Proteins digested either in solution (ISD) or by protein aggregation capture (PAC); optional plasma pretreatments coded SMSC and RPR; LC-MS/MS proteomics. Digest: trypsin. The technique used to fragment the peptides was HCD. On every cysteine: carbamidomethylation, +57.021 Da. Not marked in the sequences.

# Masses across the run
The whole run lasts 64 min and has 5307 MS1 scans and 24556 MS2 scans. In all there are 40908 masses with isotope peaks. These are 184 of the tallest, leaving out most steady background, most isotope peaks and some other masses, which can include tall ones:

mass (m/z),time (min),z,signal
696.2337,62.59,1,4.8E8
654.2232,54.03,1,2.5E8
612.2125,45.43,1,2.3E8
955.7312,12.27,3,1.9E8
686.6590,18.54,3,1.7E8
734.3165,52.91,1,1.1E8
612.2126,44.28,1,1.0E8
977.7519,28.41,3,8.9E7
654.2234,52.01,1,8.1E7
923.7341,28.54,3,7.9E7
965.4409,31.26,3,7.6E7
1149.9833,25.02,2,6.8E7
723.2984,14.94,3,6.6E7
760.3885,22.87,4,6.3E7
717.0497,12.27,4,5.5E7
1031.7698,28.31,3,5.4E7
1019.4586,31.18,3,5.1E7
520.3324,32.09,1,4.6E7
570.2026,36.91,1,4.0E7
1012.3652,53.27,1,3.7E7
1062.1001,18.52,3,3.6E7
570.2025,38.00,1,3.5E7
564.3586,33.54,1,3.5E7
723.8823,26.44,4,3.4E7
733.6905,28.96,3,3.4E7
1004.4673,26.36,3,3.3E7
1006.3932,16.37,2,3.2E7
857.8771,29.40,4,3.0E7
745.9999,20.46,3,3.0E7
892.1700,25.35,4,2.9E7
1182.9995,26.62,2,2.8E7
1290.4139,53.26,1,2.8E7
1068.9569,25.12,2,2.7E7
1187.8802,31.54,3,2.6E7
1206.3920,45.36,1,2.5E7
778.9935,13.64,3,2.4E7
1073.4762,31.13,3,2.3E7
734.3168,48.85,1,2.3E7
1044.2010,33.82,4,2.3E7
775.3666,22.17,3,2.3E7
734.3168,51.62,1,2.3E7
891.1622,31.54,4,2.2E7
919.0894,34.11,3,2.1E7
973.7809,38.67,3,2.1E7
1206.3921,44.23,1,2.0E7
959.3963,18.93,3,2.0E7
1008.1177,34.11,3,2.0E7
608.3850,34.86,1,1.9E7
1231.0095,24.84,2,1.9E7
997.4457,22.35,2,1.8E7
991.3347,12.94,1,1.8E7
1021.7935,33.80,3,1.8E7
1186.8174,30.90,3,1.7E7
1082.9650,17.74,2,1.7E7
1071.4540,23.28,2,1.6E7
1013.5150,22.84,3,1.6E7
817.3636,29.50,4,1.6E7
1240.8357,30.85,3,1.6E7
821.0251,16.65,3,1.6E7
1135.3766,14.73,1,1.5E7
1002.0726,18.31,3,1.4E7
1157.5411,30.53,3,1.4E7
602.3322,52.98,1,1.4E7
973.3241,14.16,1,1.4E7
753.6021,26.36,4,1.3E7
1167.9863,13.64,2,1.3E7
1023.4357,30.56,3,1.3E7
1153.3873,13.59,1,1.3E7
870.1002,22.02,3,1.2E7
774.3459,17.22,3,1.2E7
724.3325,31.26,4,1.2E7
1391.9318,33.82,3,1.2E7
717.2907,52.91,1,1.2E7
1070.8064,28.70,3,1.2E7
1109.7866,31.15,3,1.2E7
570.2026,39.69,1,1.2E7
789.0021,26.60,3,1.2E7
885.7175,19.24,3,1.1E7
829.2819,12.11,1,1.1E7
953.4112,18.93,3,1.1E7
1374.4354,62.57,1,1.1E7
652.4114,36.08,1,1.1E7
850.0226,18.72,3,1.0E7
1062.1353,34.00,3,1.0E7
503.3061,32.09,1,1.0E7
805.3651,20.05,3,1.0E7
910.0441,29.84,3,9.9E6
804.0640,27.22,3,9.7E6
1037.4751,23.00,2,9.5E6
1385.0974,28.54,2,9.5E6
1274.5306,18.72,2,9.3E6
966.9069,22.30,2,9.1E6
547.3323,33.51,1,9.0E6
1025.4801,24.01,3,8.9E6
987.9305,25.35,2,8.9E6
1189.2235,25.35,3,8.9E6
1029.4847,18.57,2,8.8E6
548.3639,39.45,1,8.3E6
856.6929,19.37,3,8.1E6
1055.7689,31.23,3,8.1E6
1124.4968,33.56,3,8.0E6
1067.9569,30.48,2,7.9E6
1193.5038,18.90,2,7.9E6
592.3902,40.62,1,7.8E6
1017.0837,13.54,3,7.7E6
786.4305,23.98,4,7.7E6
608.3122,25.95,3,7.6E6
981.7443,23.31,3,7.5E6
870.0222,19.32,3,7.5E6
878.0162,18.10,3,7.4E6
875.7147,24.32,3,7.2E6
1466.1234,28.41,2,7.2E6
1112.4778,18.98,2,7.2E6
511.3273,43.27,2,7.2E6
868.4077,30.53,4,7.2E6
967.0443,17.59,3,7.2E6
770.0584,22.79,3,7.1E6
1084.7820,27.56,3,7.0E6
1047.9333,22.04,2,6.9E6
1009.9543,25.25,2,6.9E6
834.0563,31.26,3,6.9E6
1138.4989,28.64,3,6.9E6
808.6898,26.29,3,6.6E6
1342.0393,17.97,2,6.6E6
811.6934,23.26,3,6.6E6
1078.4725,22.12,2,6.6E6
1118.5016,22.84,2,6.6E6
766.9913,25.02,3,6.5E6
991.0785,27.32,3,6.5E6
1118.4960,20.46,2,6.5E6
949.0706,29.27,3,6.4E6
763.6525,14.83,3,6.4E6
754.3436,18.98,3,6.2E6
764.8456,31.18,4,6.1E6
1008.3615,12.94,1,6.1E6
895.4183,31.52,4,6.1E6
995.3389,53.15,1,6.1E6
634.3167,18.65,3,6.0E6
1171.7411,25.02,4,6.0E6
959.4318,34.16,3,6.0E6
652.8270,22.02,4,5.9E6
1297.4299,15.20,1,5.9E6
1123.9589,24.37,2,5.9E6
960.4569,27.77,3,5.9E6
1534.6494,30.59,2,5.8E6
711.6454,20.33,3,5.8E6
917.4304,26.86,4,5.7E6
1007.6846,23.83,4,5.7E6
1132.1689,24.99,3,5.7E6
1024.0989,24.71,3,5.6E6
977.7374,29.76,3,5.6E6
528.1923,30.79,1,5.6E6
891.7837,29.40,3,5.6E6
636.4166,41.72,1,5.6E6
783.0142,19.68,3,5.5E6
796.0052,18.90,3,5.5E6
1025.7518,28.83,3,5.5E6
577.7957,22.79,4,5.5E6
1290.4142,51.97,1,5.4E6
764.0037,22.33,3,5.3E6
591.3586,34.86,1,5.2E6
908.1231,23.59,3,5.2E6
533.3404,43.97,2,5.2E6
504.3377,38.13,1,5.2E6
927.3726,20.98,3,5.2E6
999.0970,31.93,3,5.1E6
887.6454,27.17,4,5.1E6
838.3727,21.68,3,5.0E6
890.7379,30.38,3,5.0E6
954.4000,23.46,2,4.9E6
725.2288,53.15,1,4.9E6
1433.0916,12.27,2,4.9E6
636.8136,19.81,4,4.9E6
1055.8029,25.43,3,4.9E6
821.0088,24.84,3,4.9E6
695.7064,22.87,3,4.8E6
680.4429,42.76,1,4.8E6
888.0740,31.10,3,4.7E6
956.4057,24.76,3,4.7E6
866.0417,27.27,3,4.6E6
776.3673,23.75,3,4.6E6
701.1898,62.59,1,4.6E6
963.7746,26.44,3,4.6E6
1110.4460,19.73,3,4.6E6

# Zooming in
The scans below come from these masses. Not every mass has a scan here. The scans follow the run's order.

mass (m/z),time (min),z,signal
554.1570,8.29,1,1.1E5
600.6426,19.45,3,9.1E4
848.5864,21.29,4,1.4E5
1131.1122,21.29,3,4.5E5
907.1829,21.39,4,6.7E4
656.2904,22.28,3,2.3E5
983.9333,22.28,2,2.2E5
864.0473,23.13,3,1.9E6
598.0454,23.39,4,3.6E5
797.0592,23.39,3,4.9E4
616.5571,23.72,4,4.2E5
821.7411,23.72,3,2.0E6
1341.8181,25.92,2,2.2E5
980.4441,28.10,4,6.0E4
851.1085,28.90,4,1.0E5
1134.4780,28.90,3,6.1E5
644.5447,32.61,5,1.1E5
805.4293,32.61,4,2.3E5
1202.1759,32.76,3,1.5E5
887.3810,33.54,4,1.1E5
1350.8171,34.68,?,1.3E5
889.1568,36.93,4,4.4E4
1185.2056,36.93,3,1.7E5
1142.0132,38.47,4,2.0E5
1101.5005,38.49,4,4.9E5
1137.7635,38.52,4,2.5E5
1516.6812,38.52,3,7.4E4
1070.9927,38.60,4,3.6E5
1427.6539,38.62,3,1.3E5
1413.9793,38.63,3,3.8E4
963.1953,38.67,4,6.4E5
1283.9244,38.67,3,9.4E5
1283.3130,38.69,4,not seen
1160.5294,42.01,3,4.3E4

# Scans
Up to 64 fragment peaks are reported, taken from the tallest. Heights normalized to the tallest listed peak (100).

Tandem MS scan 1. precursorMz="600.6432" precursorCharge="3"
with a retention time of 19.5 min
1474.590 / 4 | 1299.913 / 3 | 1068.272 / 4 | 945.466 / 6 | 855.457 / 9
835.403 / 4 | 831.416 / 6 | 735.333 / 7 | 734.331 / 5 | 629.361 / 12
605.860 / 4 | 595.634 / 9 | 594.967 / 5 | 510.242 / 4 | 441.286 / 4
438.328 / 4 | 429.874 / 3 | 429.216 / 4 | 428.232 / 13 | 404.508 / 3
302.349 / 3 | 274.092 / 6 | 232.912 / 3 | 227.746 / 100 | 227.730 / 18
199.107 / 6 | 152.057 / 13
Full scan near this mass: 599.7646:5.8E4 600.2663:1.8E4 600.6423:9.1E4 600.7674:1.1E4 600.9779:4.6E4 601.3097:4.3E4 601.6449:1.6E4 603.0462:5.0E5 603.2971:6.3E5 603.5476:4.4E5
Top candidate: KTEAATTAGNPEPNAVTK - 60%
Identified fragments:
- y8^2+, 428.232
- y6, 629.361
- y8, 855.457
- b9, 831.416
- b10, 945.466
- parent-17^3+, 594.967

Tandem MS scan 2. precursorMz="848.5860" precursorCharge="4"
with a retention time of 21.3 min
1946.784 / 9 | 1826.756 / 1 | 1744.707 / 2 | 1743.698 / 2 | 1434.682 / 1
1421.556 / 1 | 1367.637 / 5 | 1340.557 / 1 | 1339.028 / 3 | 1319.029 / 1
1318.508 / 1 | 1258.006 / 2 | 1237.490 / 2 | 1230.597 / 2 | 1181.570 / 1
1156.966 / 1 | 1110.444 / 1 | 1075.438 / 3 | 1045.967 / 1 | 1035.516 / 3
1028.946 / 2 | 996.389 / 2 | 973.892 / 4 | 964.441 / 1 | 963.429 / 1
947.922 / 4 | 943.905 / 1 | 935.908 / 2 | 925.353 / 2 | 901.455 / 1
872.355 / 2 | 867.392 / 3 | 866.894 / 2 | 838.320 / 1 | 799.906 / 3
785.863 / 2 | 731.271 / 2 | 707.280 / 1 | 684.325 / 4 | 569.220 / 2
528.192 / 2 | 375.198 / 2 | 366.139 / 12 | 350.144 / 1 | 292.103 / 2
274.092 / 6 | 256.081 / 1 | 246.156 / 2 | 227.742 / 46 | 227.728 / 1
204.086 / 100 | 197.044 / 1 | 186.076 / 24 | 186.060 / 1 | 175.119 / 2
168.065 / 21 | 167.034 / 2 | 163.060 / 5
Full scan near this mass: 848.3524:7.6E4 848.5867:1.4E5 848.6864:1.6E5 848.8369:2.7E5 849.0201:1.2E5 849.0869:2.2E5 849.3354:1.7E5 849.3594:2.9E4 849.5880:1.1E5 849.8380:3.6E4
Top candidate: LTSCATNASMCGDEAR with an N-glycan of about 1648 Da, composition not settled - 90%
Identified fragments:
- HexNAc oxonium, 204.086
- HexNAc-H2O oxonium, 186.076
- HexNAc-2H2O oxonium, 168.065
- HexHexNAc oxonium, 366.139
- Y1, 1946.784
- Y1^2+, 973.892
- Y2^2+, 1075.438
- Hex2HexNAc oxonium, 528.192
- y2, 246.156
- y8, 925.353
- Y0^2+, 872.355
- Y0 isotope, 1744.707
- y1, 175.119
- Y4^2+, 1237.490
- y3, 375.198
- Y0, 1743.698
- y9, 996.389
- Y5^2+, 1318.508
- y6, 707.280
- y7, 838.320

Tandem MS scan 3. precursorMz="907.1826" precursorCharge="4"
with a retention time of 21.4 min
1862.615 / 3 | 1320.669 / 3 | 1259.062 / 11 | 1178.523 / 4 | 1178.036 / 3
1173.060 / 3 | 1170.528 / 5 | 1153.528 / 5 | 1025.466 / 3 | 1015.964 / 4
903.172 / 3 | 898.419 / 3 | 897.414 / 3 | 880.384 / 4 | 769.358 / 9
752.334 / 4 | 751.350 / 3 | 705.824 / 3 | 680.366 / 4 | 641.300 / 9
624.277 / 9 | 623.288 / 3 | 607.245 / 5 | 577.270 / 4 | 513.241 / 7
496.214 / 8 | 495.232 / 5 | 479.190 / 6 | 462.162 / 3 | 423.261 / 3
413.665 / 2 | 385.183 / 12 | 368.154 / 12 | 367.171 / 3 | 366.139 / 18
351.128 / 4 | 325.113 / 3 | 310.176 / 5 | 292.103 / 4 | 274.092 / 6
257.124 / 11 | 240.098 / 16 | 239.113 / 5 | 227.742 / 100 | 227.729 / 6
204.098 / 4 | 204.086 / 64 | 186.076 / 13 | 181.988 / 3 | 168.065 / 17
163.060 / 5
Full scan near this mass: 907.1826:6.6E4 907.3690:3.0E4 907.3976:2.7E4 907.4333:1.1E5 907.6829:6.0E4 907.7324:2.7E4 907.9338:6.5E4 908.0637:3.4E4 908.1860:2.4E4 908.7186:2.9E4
Top candidate: QQQQQQQQQQQQQQQQQQQQQQQEQLYK - 90%
Identified fragments:
- b2-17, 240.098
- b3-17, 368.154
- b3, 385.183
- b2, 257.124
- b6, 769.358
- b5-17, 624.277
- b5, 641.300
- b4-17, 496.214
- b4, 513.241
- y2, 310.176
- b2-18, 239.113
- b9, 1153.528
- b4-18, 495.232
- b6-17, 752.334
- b7-17, 880.384
- y5, 680.366
- y10, 1320.669
- y18^2+, 1173.060
- b8, 1025.466
- b7 isotope, 898.419
- y3, 423.261
- b6-18, 751.350
- b7, 897.414
- b3-18, 367.171
- b5-18, 623.288

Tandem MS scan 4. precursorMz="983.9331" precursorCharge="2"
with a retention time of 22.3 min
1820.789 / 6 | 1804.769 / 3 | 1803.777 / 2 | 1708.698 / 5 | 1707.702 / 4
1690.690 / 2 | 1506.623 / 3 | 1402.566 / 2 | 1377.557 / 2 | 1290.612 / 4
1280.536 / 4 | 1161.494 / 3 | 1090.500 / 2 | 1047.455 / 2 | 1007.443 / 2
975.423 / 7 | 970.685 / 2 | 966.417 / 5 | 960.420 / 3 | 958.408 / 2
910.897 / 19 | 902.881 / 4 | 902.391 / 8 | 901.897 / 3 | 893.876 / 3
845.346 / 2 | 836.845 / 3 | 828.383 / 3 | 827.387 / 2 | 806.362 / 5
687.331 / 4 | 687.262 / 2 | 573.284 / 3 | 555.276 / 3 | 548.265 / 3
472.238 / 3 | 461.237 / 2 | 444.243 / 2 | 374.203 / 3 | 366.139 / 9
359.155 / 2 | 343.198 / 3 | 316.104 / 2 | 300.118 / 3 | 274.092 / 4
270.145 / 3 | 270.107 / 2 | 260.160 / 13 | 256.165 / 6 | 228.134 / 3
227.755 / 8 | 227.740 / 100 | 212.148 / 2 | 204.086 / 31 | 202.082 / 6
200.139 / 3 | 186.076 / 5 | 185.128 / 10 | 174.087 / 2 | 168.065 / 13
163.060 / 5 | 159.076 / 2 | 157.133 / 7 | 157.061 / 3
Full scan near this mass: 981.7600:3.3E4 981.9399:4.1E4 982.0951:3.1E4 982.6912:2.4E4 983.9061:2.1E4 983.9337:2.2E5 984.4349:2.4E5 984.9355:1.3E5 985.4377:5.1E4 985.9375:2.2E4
Top candidate: ALASETNGTDSNGSNSSNIQ - 99%
Identified fragments:
- y2, 260.160
- b2, 185.128
- y9-18, 902.391
- a2, 157.133
- parent-17^2+, 975.423
- b19, 1820.789
- b3, 256.165
- b18 isotope, 1708.698
- y8, 806.362
- b7, 687.331
- y13, 1280.536
- b18, 1707.702
- y5, 548.265
- y3, 374.203
- b12, 1161.494
- b5, 472.238
- b10, 960.420
- b6, 573.284
- b4, 343.198
- b19-17 isotope, 1804.769
- b9-17, 828.383
- b16, 1506.623
- b6-18, 555.276
- b18-17, 1690.690
- b9-18, 827.387
- y4, 461.237
- b19-17, 1803.777
- b15-17, 1402.566
- y14-17, 1377.557
- a5, 444.243
- y10, 1007.443
- b11, 1047.455

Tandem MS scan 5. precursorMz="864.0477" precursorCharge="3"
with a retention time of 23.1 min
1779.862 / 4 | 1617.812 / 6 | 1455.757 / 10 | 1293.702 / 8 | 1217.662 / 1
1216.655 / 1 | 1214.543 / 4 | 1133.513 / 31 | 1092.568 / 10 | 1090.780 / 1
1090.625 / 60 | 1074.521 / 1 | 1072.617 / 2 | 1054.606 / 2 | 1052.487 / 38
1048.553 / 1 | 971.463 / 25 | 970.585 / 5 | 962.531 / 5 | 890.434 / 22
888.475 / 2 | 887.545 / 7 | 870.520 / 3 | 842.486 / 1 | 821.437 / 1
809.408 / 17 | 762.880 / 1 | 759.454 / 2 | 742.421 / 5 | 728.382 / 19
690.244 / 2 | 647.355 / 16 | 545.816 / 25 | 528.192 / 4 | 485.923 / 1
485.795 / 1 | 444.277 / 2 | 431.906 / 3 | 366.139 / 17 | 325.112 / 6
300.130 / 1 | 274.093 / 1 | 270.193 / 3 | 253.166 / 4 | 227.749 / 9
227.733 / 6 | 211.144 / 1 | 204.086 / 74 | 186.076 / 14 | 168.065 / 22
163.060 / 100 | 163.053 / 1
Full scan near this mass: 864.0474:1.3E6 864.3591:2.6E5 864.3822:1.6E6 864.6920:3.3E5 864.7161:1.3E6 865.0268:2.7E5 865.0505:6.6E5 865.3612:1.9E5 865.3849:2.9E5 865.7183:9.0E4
Top candidate: none found

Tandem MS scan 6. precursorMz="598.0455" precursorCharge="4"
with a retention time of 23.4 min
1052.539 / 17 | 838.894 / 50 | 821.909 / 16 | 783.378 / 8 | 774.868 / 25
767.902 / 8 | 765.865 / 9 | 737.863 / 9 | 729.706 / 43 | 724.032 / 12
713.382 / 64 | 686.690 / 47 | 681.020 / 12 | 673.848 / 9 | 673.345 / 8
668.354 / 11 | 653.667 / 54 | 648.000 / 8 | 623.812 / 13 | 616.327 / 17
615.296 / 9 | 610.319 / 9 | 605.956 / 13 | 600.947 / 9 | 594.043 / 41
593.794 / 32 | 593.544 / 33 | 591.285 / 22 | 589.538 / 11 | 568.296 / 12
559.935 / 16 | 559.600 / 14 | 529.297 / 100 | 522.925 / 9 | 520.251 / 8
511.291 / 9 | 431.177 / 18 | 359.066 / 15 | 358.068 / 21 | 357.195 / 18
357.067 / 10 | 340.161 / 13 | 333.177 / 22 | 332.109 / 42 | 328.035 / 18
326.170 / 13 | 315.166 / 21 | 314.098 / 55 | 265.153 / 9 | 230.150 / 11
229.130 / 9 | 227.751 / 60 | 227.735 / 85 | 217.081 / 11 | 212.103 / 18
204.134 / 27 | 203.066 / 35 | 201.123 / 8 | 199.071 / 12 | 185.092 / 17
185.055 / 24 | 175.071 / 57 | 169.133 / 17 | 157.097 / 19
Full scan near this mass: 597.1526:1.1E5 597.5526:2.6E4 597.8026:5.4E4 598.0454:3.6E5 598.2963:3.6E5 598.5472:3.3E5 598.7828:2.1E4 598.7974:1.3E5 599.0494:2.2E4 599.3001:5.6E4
Top candidate: DSEVSTKPEGVHAPNQPSPVEGK - 99%
Identified fragments:
- y5, 529.297
- y7, 713.382
- a2, 175.071
- b3-18, 314.098
- y19^3+, 653.667
- b16^2+, 838.894
- y20^3+, 686.690
- y21^3+, 729.706
- b3, 332.109
- parent-17^4+ isotope, 594.043
- b2, 203.066
- parent-18^4+, 593.544
- parent-17^4+, 593.794
- y2, 204.134
- b15^2+, 774.868
- b2-18, 185.055
- y3, 333.177
- internal-PEGVHA, 591.285
- y3-18, 315.166
- internal-GV, 157.097
- b4, 431.177
- internal-PN, 212.103
- y7^2+, 357.195
- y10, 1052.539
- y6, 616.327
- internal-PS, 185.092
- b16^3+ isotope, 559.935
- y16^2+, 821.909
- b16^3+, 559.600
- internal-PVE, 326.170
- internal-PNQ, 340.161
- internal-SE-18, 199.071
- internal-SE, 217.081
- internal-TK, 230.150
- b15-18^2+, 765.865
- y5^2+, 265.153
- y5-18, 511.291
- internal-PEGVH, 520.251

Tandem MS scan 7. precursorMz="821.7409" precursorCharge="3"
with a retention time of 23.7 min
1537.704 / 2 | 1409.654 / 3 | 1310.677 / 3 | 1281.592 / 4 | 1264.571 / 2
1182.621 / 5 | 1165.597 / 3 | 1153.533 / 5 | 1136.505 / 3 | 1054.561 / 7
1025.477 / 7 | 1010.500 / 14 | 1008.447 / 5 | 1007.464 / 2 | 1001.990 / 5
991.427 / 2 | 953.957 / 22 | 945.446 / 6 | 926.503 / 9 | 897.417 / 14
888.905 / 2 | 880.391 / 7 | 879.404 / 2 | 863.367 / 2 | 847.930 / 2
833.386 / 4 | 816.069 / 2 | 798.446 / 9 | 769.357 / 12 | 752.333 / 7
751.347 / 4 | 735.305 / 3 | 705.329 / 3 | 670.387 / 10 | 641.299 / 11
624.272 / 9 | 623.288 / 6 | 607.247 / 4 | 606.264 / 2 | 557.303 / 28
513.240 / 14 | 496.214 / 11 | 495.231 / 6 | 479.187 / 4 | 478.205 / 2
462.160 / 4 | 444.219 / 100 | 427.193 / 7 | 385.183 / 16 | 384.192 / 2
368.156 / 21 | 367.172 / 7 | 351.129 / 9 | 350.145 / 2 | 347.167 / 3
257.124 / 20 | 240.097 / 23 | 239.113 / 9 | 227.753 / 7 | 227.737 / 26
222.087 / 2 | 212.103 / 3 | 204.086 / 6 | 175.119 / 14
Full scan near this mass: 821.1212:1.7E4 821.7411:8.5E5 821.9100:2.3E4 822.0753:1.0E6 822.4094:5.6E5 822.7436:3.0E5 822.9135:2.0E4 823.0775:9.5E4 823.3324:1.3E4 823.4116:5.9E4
Top candidate: QQQQQQQQQQQQQQILPGDR - 99%
Identified fragments:
- y4, 444.219
- y5, 557.303
- b2-17, 240.097
- b3-17, 368.156
- b2, 257.124
- b3, 385.183
- b7, 897.417
- y1, 175.119
- b4, 513.240
- b6, 769.357
- b4-17, 496.214
- b5, 641.299
- y6, 670.387
- b2-18, 239.113
- y8, 926.503
- y7, 798.446
- b5-17, 624.272
- b3-18, 367.172
- y9, 1054.561
- b6-17, 752.333
- y4-17, 427.193
- b7-17, 880.391
- b8, 1025.477
- b4-18, 495.231
- b5-18, 623.288
- b9, 1153.533
- y10, 1182.621
- b8-17, 1008.447
- b6-18, 751.347
- b10, 1281.592
- y3, 347.167
- b9-17, 1136.505
- b11, 1409.654
- y11, 1310.677
- y10-17, 1165.597
- b12, 1537.704
- parent-17^3+, 816.069
- b8-18, 1007.464
- b10-17, 1264.571
- b7-18, 879.404
- y14^2+, 847.930

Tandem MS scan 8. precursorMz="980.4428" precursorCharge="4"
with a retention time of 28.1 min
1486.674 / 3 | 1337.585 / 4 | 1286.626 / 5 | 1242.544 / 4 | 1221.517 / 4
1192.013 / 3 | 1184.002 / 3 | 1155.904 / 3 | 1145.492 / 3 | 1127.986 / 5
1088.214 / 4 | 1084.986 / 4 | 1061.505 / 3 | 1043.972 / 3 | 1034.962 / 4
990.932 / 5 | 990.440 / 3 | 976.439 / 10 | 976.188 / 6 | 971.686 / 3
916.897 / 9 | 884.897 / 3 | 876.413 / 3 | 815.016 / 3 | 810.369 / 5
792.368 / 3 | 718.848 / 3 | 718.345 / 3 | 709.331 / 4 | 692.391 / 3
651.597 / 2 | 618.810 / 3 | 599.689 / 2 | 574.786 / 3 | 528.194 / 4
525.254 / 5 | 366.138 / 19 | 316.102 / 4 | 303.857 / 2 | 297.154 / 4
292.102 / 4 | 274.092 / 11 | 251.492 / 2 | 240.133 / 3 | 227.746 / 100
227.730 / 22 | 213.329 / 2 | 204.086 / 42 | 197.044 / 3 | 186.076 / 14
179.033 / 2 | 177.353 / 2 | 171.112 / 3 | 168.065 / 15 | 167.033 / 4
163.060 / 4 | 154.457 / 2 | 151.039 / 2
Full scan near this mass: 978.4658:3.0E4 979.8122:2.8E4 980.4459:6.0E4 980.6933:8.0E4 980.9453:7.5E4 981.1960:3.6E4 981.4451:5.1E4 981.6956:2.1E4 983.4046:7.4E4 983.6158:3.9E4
Top candidate: STHSGPAATPAAVSEATQSTSFPTCHPPQSGGSSSM[+15.9949]ATSK - 90%
Identified fragments:
- parent-17^4+ isotope, 976.439
- y18^2+, 916.897
- parent-17^4+, 976.188
- b9, 810.369
- y22^2+, 1127.986
- b12^2+, 525.254
- b22-18^2+, 1034.962
- y14, 1337.585
- y24^2+, 1242.544
- b8, 709.331
- y19^2+, 990.440
- b22^2+, 1043.972
- b19^2+, 876.413
- b9-18, 792.368
- y23^2+, 1192.013
- b13^2+, 574.786
- b16^2+ isotope, 718.848
- y18-64^2+, 884.897
- b16^2+, 718.345

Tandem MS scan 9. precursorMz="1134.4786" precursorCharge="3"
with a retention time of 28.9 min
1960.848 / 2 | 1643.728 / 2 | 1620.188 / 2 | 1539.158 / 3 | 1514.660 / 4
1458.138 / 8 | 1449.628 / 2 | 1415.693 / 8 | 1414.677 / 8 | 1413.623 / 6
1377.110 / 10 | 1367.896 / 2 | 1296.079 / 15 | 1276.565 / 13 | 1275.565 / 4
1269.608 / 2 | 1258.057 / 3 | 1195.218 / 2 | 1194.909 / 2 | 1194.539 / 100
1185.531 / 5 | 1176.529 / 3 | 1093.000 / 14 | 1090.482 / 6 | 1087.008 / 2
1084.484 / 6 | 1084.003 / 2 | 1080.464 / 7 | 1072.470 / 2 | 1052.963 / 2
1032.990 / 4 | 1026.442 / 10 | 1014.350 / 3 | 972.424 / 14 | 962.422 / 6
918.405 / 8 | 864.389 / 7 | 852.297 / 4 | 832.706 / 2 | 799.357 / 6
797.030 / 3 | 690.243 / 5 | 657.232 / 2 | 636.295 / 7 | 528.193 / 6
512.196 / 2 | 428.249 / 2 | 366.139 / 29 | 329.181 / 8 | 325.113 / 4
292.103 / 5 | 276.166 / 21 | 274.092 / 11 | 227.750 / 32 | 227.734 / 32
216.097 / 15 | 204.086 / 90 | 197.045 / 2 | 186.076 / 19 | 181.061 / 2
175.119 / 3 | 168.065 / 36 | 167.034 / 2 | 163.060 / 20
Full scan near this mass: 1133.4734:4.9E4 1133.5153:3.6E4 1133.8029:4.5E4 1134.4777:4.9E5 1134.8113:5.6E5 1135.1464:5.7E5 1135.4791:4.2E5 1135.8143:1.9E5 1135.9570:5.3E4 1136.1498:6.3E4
Top candidate: SQLVNETHWQYYGTSDTR with an N-glycan of about 1216 Da, composition not settled - 90%
Identified fragments:
- Y1^2+, 1194.539
- HexNAc oxonium, 204.086
- HexNAc-2H2O oxonium, 168.065
- HexHexNAc oxonium, 366.139
- y2, 276.166
- HexNAc-H2O oxonium, 186.076
- b2, 216.097
- Y2^2+, 1296.079
- Y0^2+, 1093.000
- Y4^3+, 972.424
- y10, 1276.565
- Y5^3+, 1026.442
- Y3^2+, 1377.110
- Y4^2+, 1458.138
- Y3^3+, 918.405
- b3, 329.181
- y6, 636.295
- Y2^3+, 864.389
- y9, 1090.482
- y7, 799.357
- y11, 1413.623
- Hex2HexNAc oxonium, 528.193
- y8, 962.422
- y12, 1514.660
- Y5^2+, 1539.158
- y1, 175.119
- y9-18, 1072.470
- b4, 428.249

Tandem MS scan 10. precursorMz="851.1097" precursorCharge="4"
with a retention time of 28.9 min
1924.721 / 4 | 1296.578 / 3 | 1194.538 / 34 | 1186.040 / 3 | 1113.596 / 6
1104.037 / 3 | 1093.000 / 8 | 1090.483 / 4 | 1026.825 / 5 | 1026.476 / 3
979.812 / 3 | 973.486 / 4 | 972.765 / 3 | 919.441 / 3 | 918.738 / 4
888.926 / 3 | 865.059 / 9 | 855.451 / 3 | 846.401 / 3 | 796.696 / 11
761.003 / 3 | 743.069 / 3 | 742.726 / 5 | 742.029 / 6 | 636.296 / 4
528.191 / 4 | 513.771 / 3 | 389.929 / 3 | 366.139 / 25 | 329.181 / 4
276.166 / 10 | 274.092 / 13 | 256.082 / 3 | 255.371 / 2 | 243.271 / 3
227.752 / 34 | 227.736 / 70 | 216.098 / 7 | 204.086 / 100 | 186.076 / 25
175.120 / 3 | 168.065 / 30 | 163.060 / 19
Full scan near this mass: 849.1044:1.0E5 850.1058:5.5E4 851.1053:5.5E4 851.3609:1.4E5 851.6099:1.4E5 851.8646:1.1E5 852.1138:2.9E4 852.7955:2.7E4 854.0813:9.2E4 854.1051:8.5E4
Top candidate: SQLVN[+1216.4229]ETHWQYYGTSDTR - 90%
Identified fragments:
- HexNAc oxonium, 204.086
- Y1^2+, 1194.538
- HexNAc-2H2O oxonium, 168.065
- HexHexNAc oxonium, 366.139
- HexNAc-H2O oxonium, 186.076
- Y1^3+, 796.696
- y2, 276.166
- Y0^2+, 1093.000
- b2, 216.098
- b3, 329.181
- Hex2HexNAc oxonium, 528.191
- y6, 636.296
- y9, 1090.483
- y1, 175.120

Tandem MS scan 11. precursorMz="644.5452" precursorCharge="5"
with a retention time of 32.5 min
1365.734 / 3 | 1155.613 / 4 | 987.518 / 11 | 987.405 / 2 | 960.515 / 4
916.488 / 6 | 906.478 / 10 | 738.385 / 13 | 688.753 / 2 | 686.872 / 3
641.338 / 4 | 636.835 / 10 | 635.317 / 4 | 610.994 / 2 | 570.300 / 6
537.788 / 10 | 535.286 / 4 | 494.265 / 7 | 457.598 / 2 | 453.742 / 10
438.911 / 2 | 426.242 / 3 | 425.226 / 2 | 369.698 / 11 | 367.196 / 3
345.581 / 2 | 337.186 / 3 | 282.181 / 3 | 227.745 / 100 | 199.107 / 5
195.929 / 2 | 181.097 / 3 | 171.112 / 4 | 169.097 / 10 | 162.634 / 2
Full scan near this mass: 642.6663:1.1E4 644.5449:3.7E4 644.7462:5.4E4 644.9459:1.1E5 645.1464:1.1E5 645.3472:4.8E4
Top candidate: APLPPSGPAQAPAPTPAPTQVPTPAPAPASGPGPR - 90%
Identified fragments:
- y8, 738.385
- y8^2+, 369.698
- b11, 987.518
- y14^2+, 636.835
- y12^2+, 537.788
- y10^2+, 453.742
- b2, 169.097
- y10, 906.478
- y6, 570.300
- b10, 916.488
- internal-PT, 199.107
- b13, 1155.613
- y7, 641.338
- internal-PT-28, 171.112
- internal-PAPTPA, 535.286
- y4, 426.242
- internal-PT-18, 181.097
- b3, 282.181
- internal-PAPT, 367.196
- internal-APAP, 337.186

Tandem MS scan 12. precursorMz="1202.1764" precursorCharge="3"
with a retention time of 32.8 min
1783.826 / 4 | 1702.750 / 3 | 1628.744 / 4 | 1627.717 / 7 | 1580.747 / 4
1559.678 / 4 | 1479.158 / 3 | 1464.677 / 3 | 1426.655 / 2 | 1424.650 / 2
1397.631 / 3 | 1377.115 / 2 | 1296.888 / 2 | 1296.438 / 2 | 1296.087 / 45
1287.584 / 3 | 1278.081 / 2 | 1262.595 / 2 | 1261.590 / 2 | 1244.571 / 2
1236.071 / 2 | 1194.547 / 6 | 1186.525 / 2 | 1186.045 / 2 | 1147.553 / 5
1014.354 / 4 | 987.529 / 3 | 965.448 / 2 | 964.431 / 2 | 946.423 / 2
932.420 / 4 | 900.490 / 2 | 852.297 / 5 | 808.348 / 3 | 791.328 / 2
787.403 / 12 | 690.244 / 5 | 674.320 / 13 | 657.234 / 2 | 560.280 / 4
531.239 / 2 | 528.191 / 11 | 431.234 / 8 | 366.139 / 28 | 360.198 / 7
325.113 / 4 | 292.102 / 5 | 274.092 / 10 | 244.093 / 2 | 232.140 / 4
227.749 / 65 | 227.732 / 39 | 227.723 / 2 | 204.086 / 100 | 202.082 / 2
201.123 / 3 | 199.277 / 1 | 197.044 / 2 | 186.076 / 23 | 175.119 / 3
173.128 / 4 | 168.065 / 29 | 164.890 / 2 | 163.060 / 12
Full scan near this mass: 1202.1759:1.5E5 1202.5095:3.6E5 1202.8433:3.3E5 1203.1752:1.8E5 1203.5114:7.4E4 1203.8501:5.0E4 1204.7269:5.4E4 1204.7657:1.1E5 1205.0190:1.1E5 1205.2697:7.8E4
Top candidate: SLSNENYGVYNCSIINEAGAGR carrying about 1216 Da of N-glycan of unsettled composition - 90%
Identified fragments:
- HexNAc oxonium, 204.086
- Y1^2+, 1296.087
- HexNAc-2H2O oxonium, 168.065
- HexHexNAc oxonium, 366.139
- HexNAc-H2O oxonium, 186.076
- y7, 674.320
- y8, 787.403
- Hex2HexNAc oxonium, 528.191
- y5, 431.234
- y4, 360.198
- Y0^2+, 1194.547
- y11, 1147.553
- a2, 173.128
- y6, 560.280
- y15, 1580.747
- y2, 232.140
- Y4^2+, 1559.678
- Y2^2+, 1397.631
- b7, 808.348
- y10, 987.529
- b2, 201.123
- y1, 175.119
- y12 isotope, 1262.595
- y12, 1261.590
- internal-NE, 244.093
- b7-17, 791.328
- y12-17, 1244.571
- b9, 964.431
- b9-18, 946.423
- y9, 900.490
- y13, 1424.650
- internal-SN, 202.082
- b5, 531.239

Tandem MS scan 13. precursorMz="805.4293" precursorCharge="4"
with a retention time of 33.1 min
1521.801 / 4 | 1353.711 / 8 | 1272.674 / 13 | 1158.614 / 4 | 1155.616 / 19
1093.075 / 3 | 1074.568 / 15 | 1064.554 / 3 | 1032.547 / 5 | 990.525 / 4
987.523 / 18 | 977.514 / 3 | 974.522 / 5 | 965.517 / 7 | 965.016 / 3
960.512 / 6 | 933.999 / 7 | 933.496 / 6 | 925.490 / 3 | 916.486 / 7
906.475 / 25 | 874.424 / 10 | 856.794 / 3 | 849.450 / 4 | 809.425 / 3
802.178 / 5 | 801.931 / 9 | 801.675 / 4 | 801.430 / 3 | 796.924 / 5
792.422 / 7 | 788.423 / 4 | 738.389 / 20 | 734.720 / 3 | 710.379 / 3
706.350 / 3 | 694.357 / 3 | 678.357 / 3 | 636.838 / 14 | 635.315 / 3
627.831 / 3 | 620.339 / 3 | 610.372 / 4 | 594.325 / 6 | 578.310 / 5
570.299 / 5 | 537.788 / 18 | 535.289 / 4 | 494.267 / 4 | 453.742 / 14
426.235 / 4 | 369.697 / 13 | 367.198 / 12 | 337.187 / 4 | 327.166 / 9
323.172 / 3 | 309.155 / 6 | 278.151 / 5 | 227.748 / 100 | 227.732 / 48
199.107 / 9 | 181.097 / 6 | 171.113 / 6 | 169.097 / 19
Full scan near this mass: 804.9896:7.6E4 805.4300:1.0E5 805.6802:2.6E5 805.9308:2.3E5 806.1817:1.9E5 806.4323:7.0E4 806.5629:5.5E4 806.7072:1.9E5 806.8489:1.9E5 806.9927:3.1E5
The same neutral mass as scan 11, at another charge. The peaks in common include scan 11's b13, y6, y8, y8^2+, y10, y10^2+, y12^2+ and y14^2+.
Top candidate: APLPPSGPAQAPAPTPAPTQVPTPAPAPASGPGPR - 90%
Identified fragments:
- y10, 906.475
- y8, 738.389
- b2, 169.097
- b13, 1155.616
- b11, 987.523
- y12^2+, 537.788
- y12, 1074.568
- y10^2+, 453.742
- y14^2+, 636.838
- y14, 1272.674
- y8^2+, 369.697
- internal-PAPT, 367.198
- internal-PT, 199.107
- internal-PTQ, 327.166
- b15, 1353.711
- y20^2+ isotope, 933.999
- b10, 916.486
- internal-GPGP, 309.155
- internal-PAPTQV, 594.325
- internal-PT-18, 181.097
- internal-PT-28, 171.113
- y20^2+, 933.496
- y6, 570.299
- y22^2+, 1032.547
- b17, 1521.801
- internal-PAPTPA, 535.289
- y18^2+, 849.450
- internal-PTQV, 426.235
- b9, 788.423
- internal-APAP, 337.187
- y9, 809.425
- y11, 977.514
- y14-18^2+, 627.831
- b7, 620.339

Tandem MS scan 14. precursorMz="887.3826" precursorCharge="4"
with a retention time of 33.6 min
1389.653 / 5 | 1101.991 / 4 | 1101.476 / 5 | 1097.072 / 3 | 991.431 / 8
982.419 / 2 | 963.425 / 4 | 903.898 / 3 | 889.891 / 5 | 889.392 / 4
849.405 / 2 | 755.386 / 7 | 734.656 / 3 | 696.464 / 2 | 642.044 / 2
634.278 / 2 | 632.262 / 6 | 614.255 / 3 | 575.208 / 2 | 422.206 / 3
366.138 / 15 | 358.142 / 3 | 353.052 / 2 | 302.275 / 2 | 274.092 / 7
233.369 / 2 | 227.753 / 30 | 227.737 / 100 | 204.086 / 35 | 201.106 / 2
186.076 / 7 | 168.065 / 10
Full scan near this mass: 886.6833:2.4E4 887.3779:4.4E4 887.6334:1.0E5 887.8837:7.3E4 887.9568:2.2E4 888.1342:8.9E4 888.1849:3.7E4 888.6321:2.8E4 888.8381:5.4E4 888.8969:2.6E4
Top candidate: QGSGSSQPMEVQEGYGFGTDDPYSSAEPHVSGMK - 60%
Identified fragments:
- y19^2+, 991.431
- y7, 755.386
- b7, 632.262
- y21^2+, 1101.476
- y13, 1389.653
- y17^2+ isotope, 889.891
- y17^2+, 889.392
- y21^3+, 734.656
- b7-18, 614.255
- y4, 422.206
- y19-18^2+, 982.419

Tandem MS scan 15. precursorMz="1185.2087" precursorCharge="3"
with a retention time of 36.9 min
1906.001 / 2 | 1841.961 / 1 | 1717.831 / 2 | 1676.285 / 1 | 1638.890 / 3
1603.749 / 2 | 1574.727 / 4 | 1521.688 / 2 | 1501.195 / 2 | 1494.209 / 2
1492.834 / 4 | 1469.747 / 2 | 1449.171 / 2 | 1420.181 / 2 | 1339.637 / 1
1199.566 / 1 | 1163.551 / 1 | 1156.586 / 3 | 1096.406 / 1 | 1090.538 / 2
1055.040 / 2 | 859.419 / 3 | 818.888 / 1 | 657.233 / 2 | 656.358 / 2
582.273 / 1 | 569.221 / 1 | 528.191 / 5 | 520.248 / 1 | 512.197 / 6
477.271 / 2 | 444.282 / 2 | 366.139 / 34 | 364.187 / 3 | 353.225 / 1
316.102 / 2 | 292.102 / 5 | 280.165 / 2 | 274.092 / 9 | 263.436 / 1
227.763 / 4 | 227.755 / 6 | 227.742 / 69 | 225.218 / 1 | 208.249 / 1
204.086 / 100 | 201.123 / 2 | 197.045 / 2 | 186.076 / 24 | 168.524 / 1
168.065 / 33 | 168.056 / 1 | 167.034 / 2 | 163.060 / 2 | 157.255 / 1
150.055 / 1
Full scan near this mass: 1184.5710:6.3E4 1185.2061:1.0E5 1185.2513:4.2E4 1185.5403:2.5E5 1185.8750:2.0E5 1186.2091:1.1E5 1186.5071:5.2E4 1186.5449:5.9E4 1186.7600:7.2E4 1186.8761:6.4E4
Top candidate: TVYLYPNQTGLPDPLSK with an N-glycan of about 1648 Da, composition not settled - 90%
Identified fragments:
- HexNAc oxonium, 204.086
- HexHexNAc oxonium, 366.139
- HexNAc-2H2O oxonium, 168.065
- HexNAc-H2O oxonium, 186.076
- HexHexNAcFuc oxonium, 512.197
- Hex2HexNAc oxonium, 528.191
- b3, 364.187
- Y2^2+, 1156.586
- Y1^2+, 1055.040
- y6, 656.358
- y4, 444.282
- b4, 477.271
- Y0, 1906.001
- b2, 201.123

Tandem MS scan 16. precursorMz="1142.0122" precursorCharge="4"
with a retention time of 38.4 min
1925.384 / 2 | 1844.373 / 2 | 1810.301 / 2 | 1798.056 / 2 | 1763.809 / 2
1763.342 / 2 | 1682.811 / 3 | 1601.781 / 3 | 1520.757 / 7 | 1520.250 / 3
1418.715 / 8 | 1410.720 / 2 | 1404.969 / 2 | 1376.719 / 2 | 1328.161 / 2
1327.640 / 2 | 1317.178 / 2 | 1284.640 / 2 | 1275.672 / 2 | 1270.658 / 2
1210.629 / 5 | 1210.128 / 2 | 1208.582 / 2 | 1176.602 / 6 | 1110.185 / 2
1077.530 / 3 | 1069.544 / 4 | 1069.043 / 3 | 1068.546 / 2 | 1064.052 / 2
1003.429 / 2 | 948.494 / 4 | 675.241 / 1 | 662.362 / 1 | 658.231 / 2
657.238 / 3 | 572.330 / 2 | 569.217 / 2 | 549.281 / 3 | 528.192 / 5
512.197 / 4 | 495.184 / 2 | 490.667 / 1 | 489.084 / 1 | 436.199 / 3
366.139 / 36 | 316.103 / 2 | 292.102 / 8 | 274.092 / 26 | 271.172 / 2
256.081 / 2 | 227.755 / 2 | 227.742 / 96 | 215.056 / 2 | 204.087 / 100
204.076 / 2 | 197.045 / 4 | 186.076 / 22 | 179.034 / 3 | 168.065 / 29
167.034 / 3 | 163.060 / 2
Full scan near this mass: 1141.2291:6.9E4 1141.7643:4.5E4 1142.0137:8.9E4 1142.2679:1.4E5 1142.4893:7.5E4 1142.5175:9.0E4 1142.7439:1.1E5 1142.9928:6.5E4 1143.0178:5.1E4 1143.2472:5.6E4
Top candidate: GSQGQFPLTQNVTVVEGGTAILTCR plus an N-glycan near 1931 Da; its composition is open, taking the precursor as the M+1 isotope peak - 90%
Identified fragments:
- HexNAc oxonium, 204.087
- HexHexNAc oxonium, 366.139
- HexNAc-2H2O oxonium, 168.065
- HexNAc-H2O oxonium, 186.076
- Y1^2+, 1418.715
- Y2^2+ isotope, 1520.757
- y11, 1176.602
- Hex2HexNAc oxonium, 528.192
- HexHexNAcFuc oxonium, 512.197
- y9, 948.494
- Y2^2+, 1520.250
- y10, 1077.530
- y4, 549.281
- y3, 436.199
- y13, 1376.719
- Y5^2+, 1763.342
- Y0^2+, 1317.178
- y12, 1275.672
- y5, 662.362

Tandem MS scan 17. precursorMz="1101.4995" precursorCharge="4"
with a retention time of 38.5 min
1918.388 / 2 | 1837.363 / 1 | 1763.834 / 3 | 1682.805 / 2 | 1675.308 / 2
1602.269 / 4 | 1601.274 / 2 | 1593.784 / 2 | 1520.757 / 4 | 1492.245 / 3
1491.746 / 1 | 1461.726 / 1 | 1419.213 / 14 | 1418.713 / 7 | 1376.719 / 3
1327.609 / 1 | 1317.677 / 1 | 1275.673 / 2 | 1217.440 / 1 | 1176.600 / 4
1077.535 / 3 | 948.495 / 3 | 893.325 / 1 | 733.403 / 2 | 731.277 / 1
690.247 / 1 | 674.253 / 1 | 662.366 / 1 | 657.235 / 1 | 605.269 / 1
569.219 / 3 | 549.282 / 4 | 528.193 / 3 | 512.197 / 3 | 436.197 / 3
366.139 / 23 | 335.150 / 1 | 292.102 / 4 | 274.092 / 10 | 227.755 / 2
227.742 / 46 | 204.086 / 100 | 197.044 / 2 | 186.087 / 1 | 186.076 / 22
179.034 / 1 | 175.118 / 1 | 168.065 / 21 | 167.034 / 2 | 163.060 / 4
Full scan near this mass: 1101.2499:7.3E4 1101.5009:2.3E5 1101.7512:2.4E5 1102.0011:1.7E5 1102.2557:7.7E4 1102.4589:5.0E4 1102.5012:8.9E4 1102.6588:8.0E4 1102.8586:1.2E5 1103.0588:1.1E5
Top candidate: GSQGQFPLTQNVTVVEGGTAILTCR plus an N-glycan near 1769 Da; its composition is open, taking the precursor as the M+1 isotope peak - 90%
Identified fragments:
- HexNAc oxonium, 204.086
- HexHexNAc oxonium, 366.139
- HexNAc-H2O oxonium, 186.076
- HexNAc-2H2O oxonium, 168.065
- Y1^2+ isotope, 1419.213
- Y1^2+, 1418.713
- y11, 1176.600
- y4, 549.282
- y13, 1376.719
- HexHexNAcFuc oxonium, 512.197
- y10, 1077.535
- Hex2HexNAc oxonium, 528.193
- y9, 948.495
- y3, 436.197
- Y1+Fuc^2+ isotope, 1492.245
- y12, 1275.673
- Y3^2+, 1601.274
- y6, 733.403
- Y1+Fuc^2+, 1491.746
- y2, 335.150
- b6, 605.269
- y5, 662.366
- internal-QG, 186.087
- y1, 175.118

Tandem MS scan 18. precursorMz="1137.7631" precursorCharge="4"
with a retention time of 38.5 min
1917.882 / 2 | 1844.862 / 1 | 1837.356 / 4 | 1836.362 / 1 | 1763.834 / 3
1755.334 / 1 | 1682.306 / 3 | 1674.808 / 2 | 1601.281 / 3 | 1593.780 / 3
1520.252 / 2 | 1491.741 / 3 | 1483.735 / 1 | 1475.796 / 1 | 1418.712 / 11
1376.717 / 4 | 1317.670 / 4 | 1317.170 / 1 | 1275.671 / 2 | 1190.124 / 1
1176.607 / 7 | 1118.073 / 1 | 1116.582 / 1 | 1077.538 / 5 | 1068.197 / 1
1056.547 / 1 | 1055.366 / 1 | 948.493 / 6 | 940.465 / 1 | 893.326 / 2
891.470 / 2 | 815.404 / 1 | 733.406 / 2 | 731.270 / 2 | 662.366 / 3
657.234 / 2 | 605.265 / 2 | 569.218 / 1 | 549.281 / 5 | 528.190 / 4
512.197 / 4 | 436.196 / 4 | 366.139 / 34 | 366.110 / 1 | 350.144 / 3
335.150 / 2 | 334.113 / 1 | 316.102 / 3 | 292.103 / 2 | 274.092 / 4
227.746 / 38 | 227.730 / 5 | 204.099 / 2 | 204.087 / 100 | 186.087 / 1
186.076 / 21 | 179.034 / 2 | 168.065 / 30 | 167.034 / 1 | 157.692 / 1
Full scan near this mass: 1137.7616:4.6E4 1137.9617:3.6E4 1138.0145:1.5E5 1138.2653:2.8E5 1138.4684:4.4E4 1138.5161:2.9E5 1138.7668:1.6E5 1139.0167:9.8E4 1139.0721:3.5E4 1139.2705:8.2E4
Top candidate: GSQGQFPLTQNVTVVEGGTAILTCR carrying about 1915 Da of N-glycan of unsettled composition - 90%
Identified fragments:
- HexNAc oxonium, 204.087
- HexHexNAc oxonium, 366.139
- HexNAc-2H2O oxonium, 168.065
- HexNAc-H2O oxonium, 186.076
- Y1^2+, 1418.712
- y11, 1176.607
- y9, 948.493
- y4, 549.281
- y10, 1077.538
- HexHexNAcFuc oxonium, 512.197
- y3, 436.196
- y13, 1376.717
- Hex2HexNAc oxonium, 528.190
- Y0^2+ isotope, 1317.670
- Y1+Fuc^2+, 1491.741
- Y3^2+, 1601.281
- y5, 662.366
- Y4^2+, 1682.306
- Y2^2+, 1520.252
- y6, 733.406
- y2, 335.150
- y12, 1275.671
- b6, 605.265
- y8, 891.470
- Y0^2+, 1317.170
- y14, 1475.796
- b8, 815.404
- internal-QG, 186.087

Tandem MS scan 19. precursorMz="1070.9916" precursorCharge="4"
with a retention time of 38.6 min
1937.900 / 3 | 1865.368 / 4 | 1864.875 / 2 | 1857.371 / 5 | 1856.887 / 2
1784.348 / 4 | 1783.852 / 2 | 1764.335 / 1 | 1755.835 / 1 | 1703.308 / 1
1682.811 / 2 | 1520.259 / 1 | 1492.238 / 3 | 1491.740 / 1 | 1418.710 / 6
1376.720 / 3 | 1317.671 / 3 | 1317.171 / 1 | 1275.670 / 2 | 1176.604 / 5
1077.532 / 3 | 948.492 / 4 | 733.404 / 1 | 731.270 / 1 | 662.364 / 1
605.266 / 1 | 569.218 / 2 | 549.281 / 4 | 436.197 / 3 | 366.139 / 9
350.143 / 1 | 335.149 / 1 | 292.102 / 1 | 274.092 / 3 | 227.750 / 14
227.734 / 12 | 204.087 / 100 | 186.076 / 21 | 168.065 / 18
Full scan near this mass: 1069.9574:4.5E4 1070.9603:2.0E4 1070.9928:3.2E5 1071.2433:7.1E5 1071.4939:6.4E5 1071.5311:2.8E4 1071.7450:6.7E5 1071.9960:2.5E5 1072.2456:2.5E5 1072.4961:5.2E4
Top candidate: GSQGQFPLTQNVTVVEGGTAILTCR with an N-glycan of about 1648 Da, composition not settled - 90%
Identified fragments:
- HexNAc oxonium, 204.087
- HexNAc-H2O oxonium, 186.076
- HexNAc-2H2O oxonium, 168.065
- HexHexNAc oxonium, 366.139
- Y1^2+, 1418.710
- y11, 1176.604
- y4, 549.281
- y9, 948.492
- y13, 1376.720
- y3, 436.197
- y10, 1077.532
- Y1+Fuc^2+ isotope, 1492.238
- Y0^2+ isotope, 1317.671
- y12, 1275.670
- y2, 335.149
- y5, 662.364
- Y1+Fuc^2+, 1491.740
- b6, 605.266
- Y2^2+, 1520.259
- Y0^2+, 1317.171
- y6, 733.404

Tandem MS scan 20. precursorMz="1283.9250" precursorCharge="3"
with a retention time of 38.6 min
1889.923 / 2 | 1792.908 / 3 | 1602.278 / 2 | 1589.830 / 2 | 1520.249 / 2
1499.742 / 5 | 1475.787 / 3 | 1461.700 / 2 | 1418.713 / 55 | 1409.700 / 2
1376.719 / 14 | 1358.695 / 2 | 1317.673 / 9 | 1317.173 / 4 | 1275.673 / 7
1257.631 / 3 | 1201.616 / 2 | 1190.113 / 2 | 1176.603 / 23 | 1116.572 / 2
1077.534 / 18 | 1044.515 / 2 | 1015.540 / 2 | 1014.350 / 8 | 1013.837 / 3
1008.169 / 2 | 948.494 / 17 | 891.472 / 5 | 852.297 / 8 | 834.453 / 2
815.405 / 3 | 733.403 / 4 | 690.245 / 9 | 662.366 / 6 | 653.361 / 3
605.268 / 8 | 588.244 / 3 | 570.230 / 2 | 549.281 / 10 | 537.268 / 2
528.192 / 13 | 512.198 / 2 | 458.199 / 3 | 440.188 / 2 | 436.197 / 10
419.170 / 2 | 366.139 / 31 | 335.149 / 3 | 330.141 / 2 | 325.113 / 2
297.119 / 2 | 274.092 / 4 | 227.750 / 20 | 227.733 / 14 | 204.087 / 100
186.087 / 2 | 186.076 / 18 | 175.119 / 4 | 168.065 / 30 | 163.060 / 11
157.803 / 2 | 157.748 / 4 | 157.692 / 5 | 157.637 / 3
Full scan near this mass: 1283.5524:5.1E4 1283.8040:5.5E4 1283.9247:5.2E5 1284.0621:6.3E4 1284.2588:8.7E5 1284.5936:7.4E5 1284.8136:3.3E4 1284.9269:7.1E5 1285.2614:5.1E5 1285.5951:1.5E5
Top candidate: GSQGQFPLTQNVTVVEGGTAILTCR with an N-glycan of about 1216 Da, composition not settled - 90%
Identified fragments:
- HexNAc oxonium, 204.087
- Y1^2+, 1418.713
- HexHexNAc oxonium, 366.139
- HexNAc-2H2O oxonium, 168.065
- y11, 1176.603
- HexNAc-H2O oxonium, 186.076
- y10, 1077.534
- y9, 948.494
- y13, 1376.719
- Hex2HexNAc oxonium, 528.192
- y3, 436.197
- y4, 549.281
- Y0^2+ isotope, 1317.673
- b6, 605.268
- y12, 1275.673
- y5, 662.366
- y8, 891.472
- Y0^2+, 1317.173
- y6, 733.403
- y1, 175.119
- Y2^3+, 1013.837
- b8, 815.405
- y2, 335.149
- y14, 1475.787
- b5, 458.199
- internal-PLTQNV, 653.361
- b12, 1257.631
- b6-17, 588.244
- b10, 1044.515
- b4, 330.141
- y7, 834.453
- y15, 1589.830
- y3-17, 419.170
- internal-QG, 186.087
- b5-18, 440.188
- Y2^2+, 1520.249

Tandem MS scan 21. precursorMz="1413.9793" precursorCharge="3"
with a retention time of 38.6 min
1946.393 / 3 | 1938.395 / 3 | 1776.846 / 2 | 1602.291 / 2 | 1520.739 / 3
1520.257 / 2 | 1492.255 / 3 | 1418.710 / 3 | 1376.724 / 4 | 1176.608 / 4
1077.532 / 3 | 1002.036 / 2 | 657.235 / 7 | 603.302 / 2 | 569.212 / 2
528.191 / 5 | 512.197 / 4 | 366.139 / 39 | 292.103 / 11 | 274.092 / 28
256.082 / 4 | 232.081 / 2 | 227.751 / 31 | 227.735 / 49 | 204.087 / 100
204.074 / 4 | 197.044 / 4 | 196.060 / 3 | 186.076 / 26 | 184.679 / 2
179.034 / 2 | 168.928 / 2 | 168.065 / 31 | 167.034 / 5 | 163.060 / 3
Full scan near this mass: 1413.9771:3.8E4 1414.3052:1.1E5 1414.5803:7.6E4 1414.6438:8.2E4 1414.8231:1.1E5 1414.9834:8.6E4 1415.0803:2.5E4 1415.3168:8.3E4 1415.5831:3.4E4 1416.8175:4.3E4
Top candidate: unassigned

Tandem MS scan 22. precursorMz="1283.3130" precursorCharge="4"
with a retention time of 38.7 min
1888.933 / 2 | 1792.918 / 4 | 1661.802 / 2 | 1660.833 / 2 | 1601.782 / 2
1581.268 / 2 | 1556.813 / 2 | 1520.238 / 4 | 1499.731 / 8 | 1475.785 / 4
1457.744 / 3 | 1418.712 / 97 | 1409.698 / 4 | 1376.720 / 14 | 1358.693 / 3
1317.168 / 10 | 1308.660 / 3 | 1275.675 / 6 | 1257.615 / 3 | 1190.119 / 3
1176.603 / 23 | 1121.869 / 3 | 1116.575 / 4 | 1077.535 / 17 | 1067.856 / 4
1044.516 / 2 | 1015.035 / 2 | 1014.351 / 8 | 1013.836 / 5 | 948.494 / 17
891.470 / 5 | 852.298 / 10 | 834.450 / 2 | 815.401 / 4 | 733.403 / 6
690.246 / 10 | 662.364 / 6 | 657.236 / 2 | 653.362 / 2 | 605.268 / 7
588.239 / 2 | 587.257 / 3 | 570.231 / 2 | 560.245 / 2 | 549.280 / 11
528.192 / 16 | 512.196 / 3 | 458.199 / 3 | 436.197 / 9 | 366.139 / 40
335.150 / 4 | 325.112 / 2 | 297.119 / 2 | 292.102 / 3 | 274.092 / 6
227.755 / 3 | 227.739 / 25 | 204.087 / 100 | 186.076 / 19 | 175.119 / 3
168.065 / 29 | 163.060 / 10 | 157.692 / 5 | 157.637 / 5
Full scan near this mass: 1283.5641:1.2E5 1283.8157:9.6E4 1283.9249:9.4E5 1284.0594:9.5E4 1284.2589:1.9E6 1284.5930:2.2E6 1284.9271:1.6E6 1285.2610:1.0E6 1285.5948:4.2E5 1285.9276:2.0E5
Top candidate: GSQGQFPLTQNVTVVEGGTAILTCR with an N-glycan of about 2497 Da, composition not settled - 90%
Identified fragments:
- HexNAc oxonium, 204.087
- Y1^2+, 1418.712
- HexHexNAc oxonium, 366.139
- HexNAc-2H2O oxonium, 168.065
- y11, 1176.603
- HexNAc-H2O oxonium, 186.076
- y10, 1077.535
- y9, 948.494
- Hex2HexNAc oxonium, 528.192
- y13, 1376.720
- y4, 549.280
- Y0^2+, 1317.168
- y3, 436.197
- b6, 605.268
- y5, 662.364
- y12, 1275.675
- y6, 733.403
- Y2^3+, 1013.836
- y8, 891.470
- y14, 1475.785
- y2, 335.150
- Y3^3+, 1067.856
- Y2^2+, 1520.238
- b8, 815.401
- b12, 1257.615
- Y4^3+, 1121.869
- y1, 175.119
- HexHexNAcFuc oxonium, 512.196
- b14, 1457.744
- b5, 458.199
- b6-18, 587.257
- y7, 834.450
- b10, 1044.516
- b15, 1556.813
- b6-17, 588.239
- internal-PLTQNV, 653.362
- y19^2+, 1015.035

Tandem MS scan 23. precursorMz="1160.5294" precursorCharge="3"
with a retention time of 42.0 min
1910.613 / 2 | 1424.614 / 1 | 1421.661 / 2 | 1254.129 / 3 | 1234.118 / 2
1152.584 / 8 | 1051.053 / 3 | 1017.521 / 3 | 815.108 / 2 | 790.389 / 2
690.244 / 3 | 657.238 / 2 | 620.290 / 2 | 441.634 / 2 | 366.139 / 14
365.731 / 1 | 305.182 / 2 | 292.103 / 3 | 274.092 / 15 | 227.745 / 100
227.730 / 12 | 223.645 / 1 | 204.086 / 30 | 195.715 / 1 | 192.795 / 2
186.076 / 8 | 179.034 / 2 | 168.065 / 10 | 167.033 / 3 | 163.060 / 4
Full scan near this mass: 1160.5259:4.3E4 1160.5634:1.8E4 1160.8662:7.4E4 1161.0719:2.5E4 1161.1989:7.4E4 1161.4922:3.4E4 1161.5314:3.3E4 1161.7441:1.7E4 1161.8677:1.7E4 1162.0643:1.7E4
Top candidate: no peptide assigned

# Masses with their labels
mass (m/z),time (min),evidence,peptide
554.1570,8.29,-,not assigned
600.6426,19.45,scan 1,KTEAATTAGNPEPNAVTK (uncertain)
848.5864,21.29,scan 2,"LTSCATNASMCGDEAR with an N-glycan of about 1648 Da, composition not settled"
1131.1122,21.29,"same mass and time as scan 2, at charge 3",LTSCATNASMCGDEAR carrying about 1648 Da of N-glycan of unsettled composition
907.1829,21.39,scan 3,QQQQQQQQQQQQQQQQQQQQQQQEQLYK
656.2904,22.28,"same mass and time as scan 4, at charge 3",ALASETNGTDSNGSNSSNIQ
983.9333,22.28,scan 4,ALASETNGTDSNGSNSSNIQ
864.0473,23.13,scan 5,not assigned
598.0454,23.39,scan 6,DSEVSTKPEGVHAPNQPSPVEGK
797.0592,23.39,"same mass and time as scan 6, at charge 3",DSEVSTKPEGVHAPNQPSPVEGK
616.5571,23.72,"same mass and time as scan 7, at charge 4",QQQQQQQQQQQQQQILPGDR
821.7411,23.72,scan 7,QQQQQQQQQQQQQQILPGDR
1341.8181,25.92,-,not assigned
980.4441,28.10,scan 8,STHSGPAATPAAVSEATQSTSFPTCHPPQSGGSSSM[+15.9949]ATSK
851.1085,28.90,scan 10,SQLVN[+1216.4229]ETHWQYYGTSDTR
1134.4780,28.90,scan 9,"SQLVNETHWQYYGTSDTR with an N-glycan of about 1216 Da, composition not settled"
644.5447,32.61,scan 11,APLPPSGPAQAPAPTPAPTQVPTPAPAPASGPGPR
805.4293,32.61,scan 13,APLPPSGPAQAPAPTPAPTQVPTPAPAPASGPGPR
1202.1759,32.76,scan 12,SLSNENYGVYNCSIINEAGAGR carrying about 1216 Da of N-glycan of unsettled composition
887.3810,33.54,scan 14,QGSGSSQPMEVQEGYGFGTDDPYSSAEPHVSGMK (uncertain)
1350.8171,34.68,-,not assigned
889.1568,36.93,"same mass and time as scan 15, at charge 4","TVYLYPNQTGLPDPLSK, glycosylated (about 1648 Da of glycan, composition uncertain)"
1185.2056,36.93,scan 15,TVYLYPNQTGLPDPLSK plus an N-glycan near 1648 Da; its composition is open
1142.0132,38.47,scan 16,"GSQGQFPLTQNVTVVEGGTAILTCR, glycosylated (about 1931 Da of glycan, composition uncertain), taking the precursor as the M+1 isotope peak"
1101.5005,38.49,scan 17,"GSQGQFPLTQNVTVVEGGTAILTCR with an N-glycan of about 1769 Da, composition not settled, taking the precursor as the M+1 isotope peak"
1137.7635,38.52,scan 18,"GSQGQFPLTQNVTVVEGGTAILTCR, glycosylated (about 1915 Da of glycan, composition uncertain)"
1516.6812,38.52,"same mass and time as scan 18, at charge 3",GSQGQFPLTQNVTVVEGGTAILTCR plus an N-glycan near 1915 Da; its composition is open
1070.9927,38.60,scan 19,GSQGQFPLTQNVTVVEGGTAILTCR carrying about 1648 Da of N-glycan of unsettled composition
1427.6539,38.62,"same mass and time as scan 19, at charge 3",GSQGQFPLTQNVTVVEGGTAILTCR plus an N-glycan near 1648 Da; its composition is open
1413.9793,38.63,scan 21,not assigned
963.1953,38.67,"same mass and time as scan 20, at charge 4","GSQGQFPLTQNVTVVEGGTAILTCR with an N-glycan of about 1216 Da, composition not settled"
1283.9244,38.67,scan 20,"GSQGQFPLTQNVTVVEGGTAILTCR, glycosylated (about 1216 Da of glycan, composition uncertain)"
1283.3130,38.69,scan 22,GSQGQFPLTQNVTVVEGGTAILTCR carrying about 2497 Da of N-glycan of unsettled composition
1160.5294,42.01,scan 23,not assigned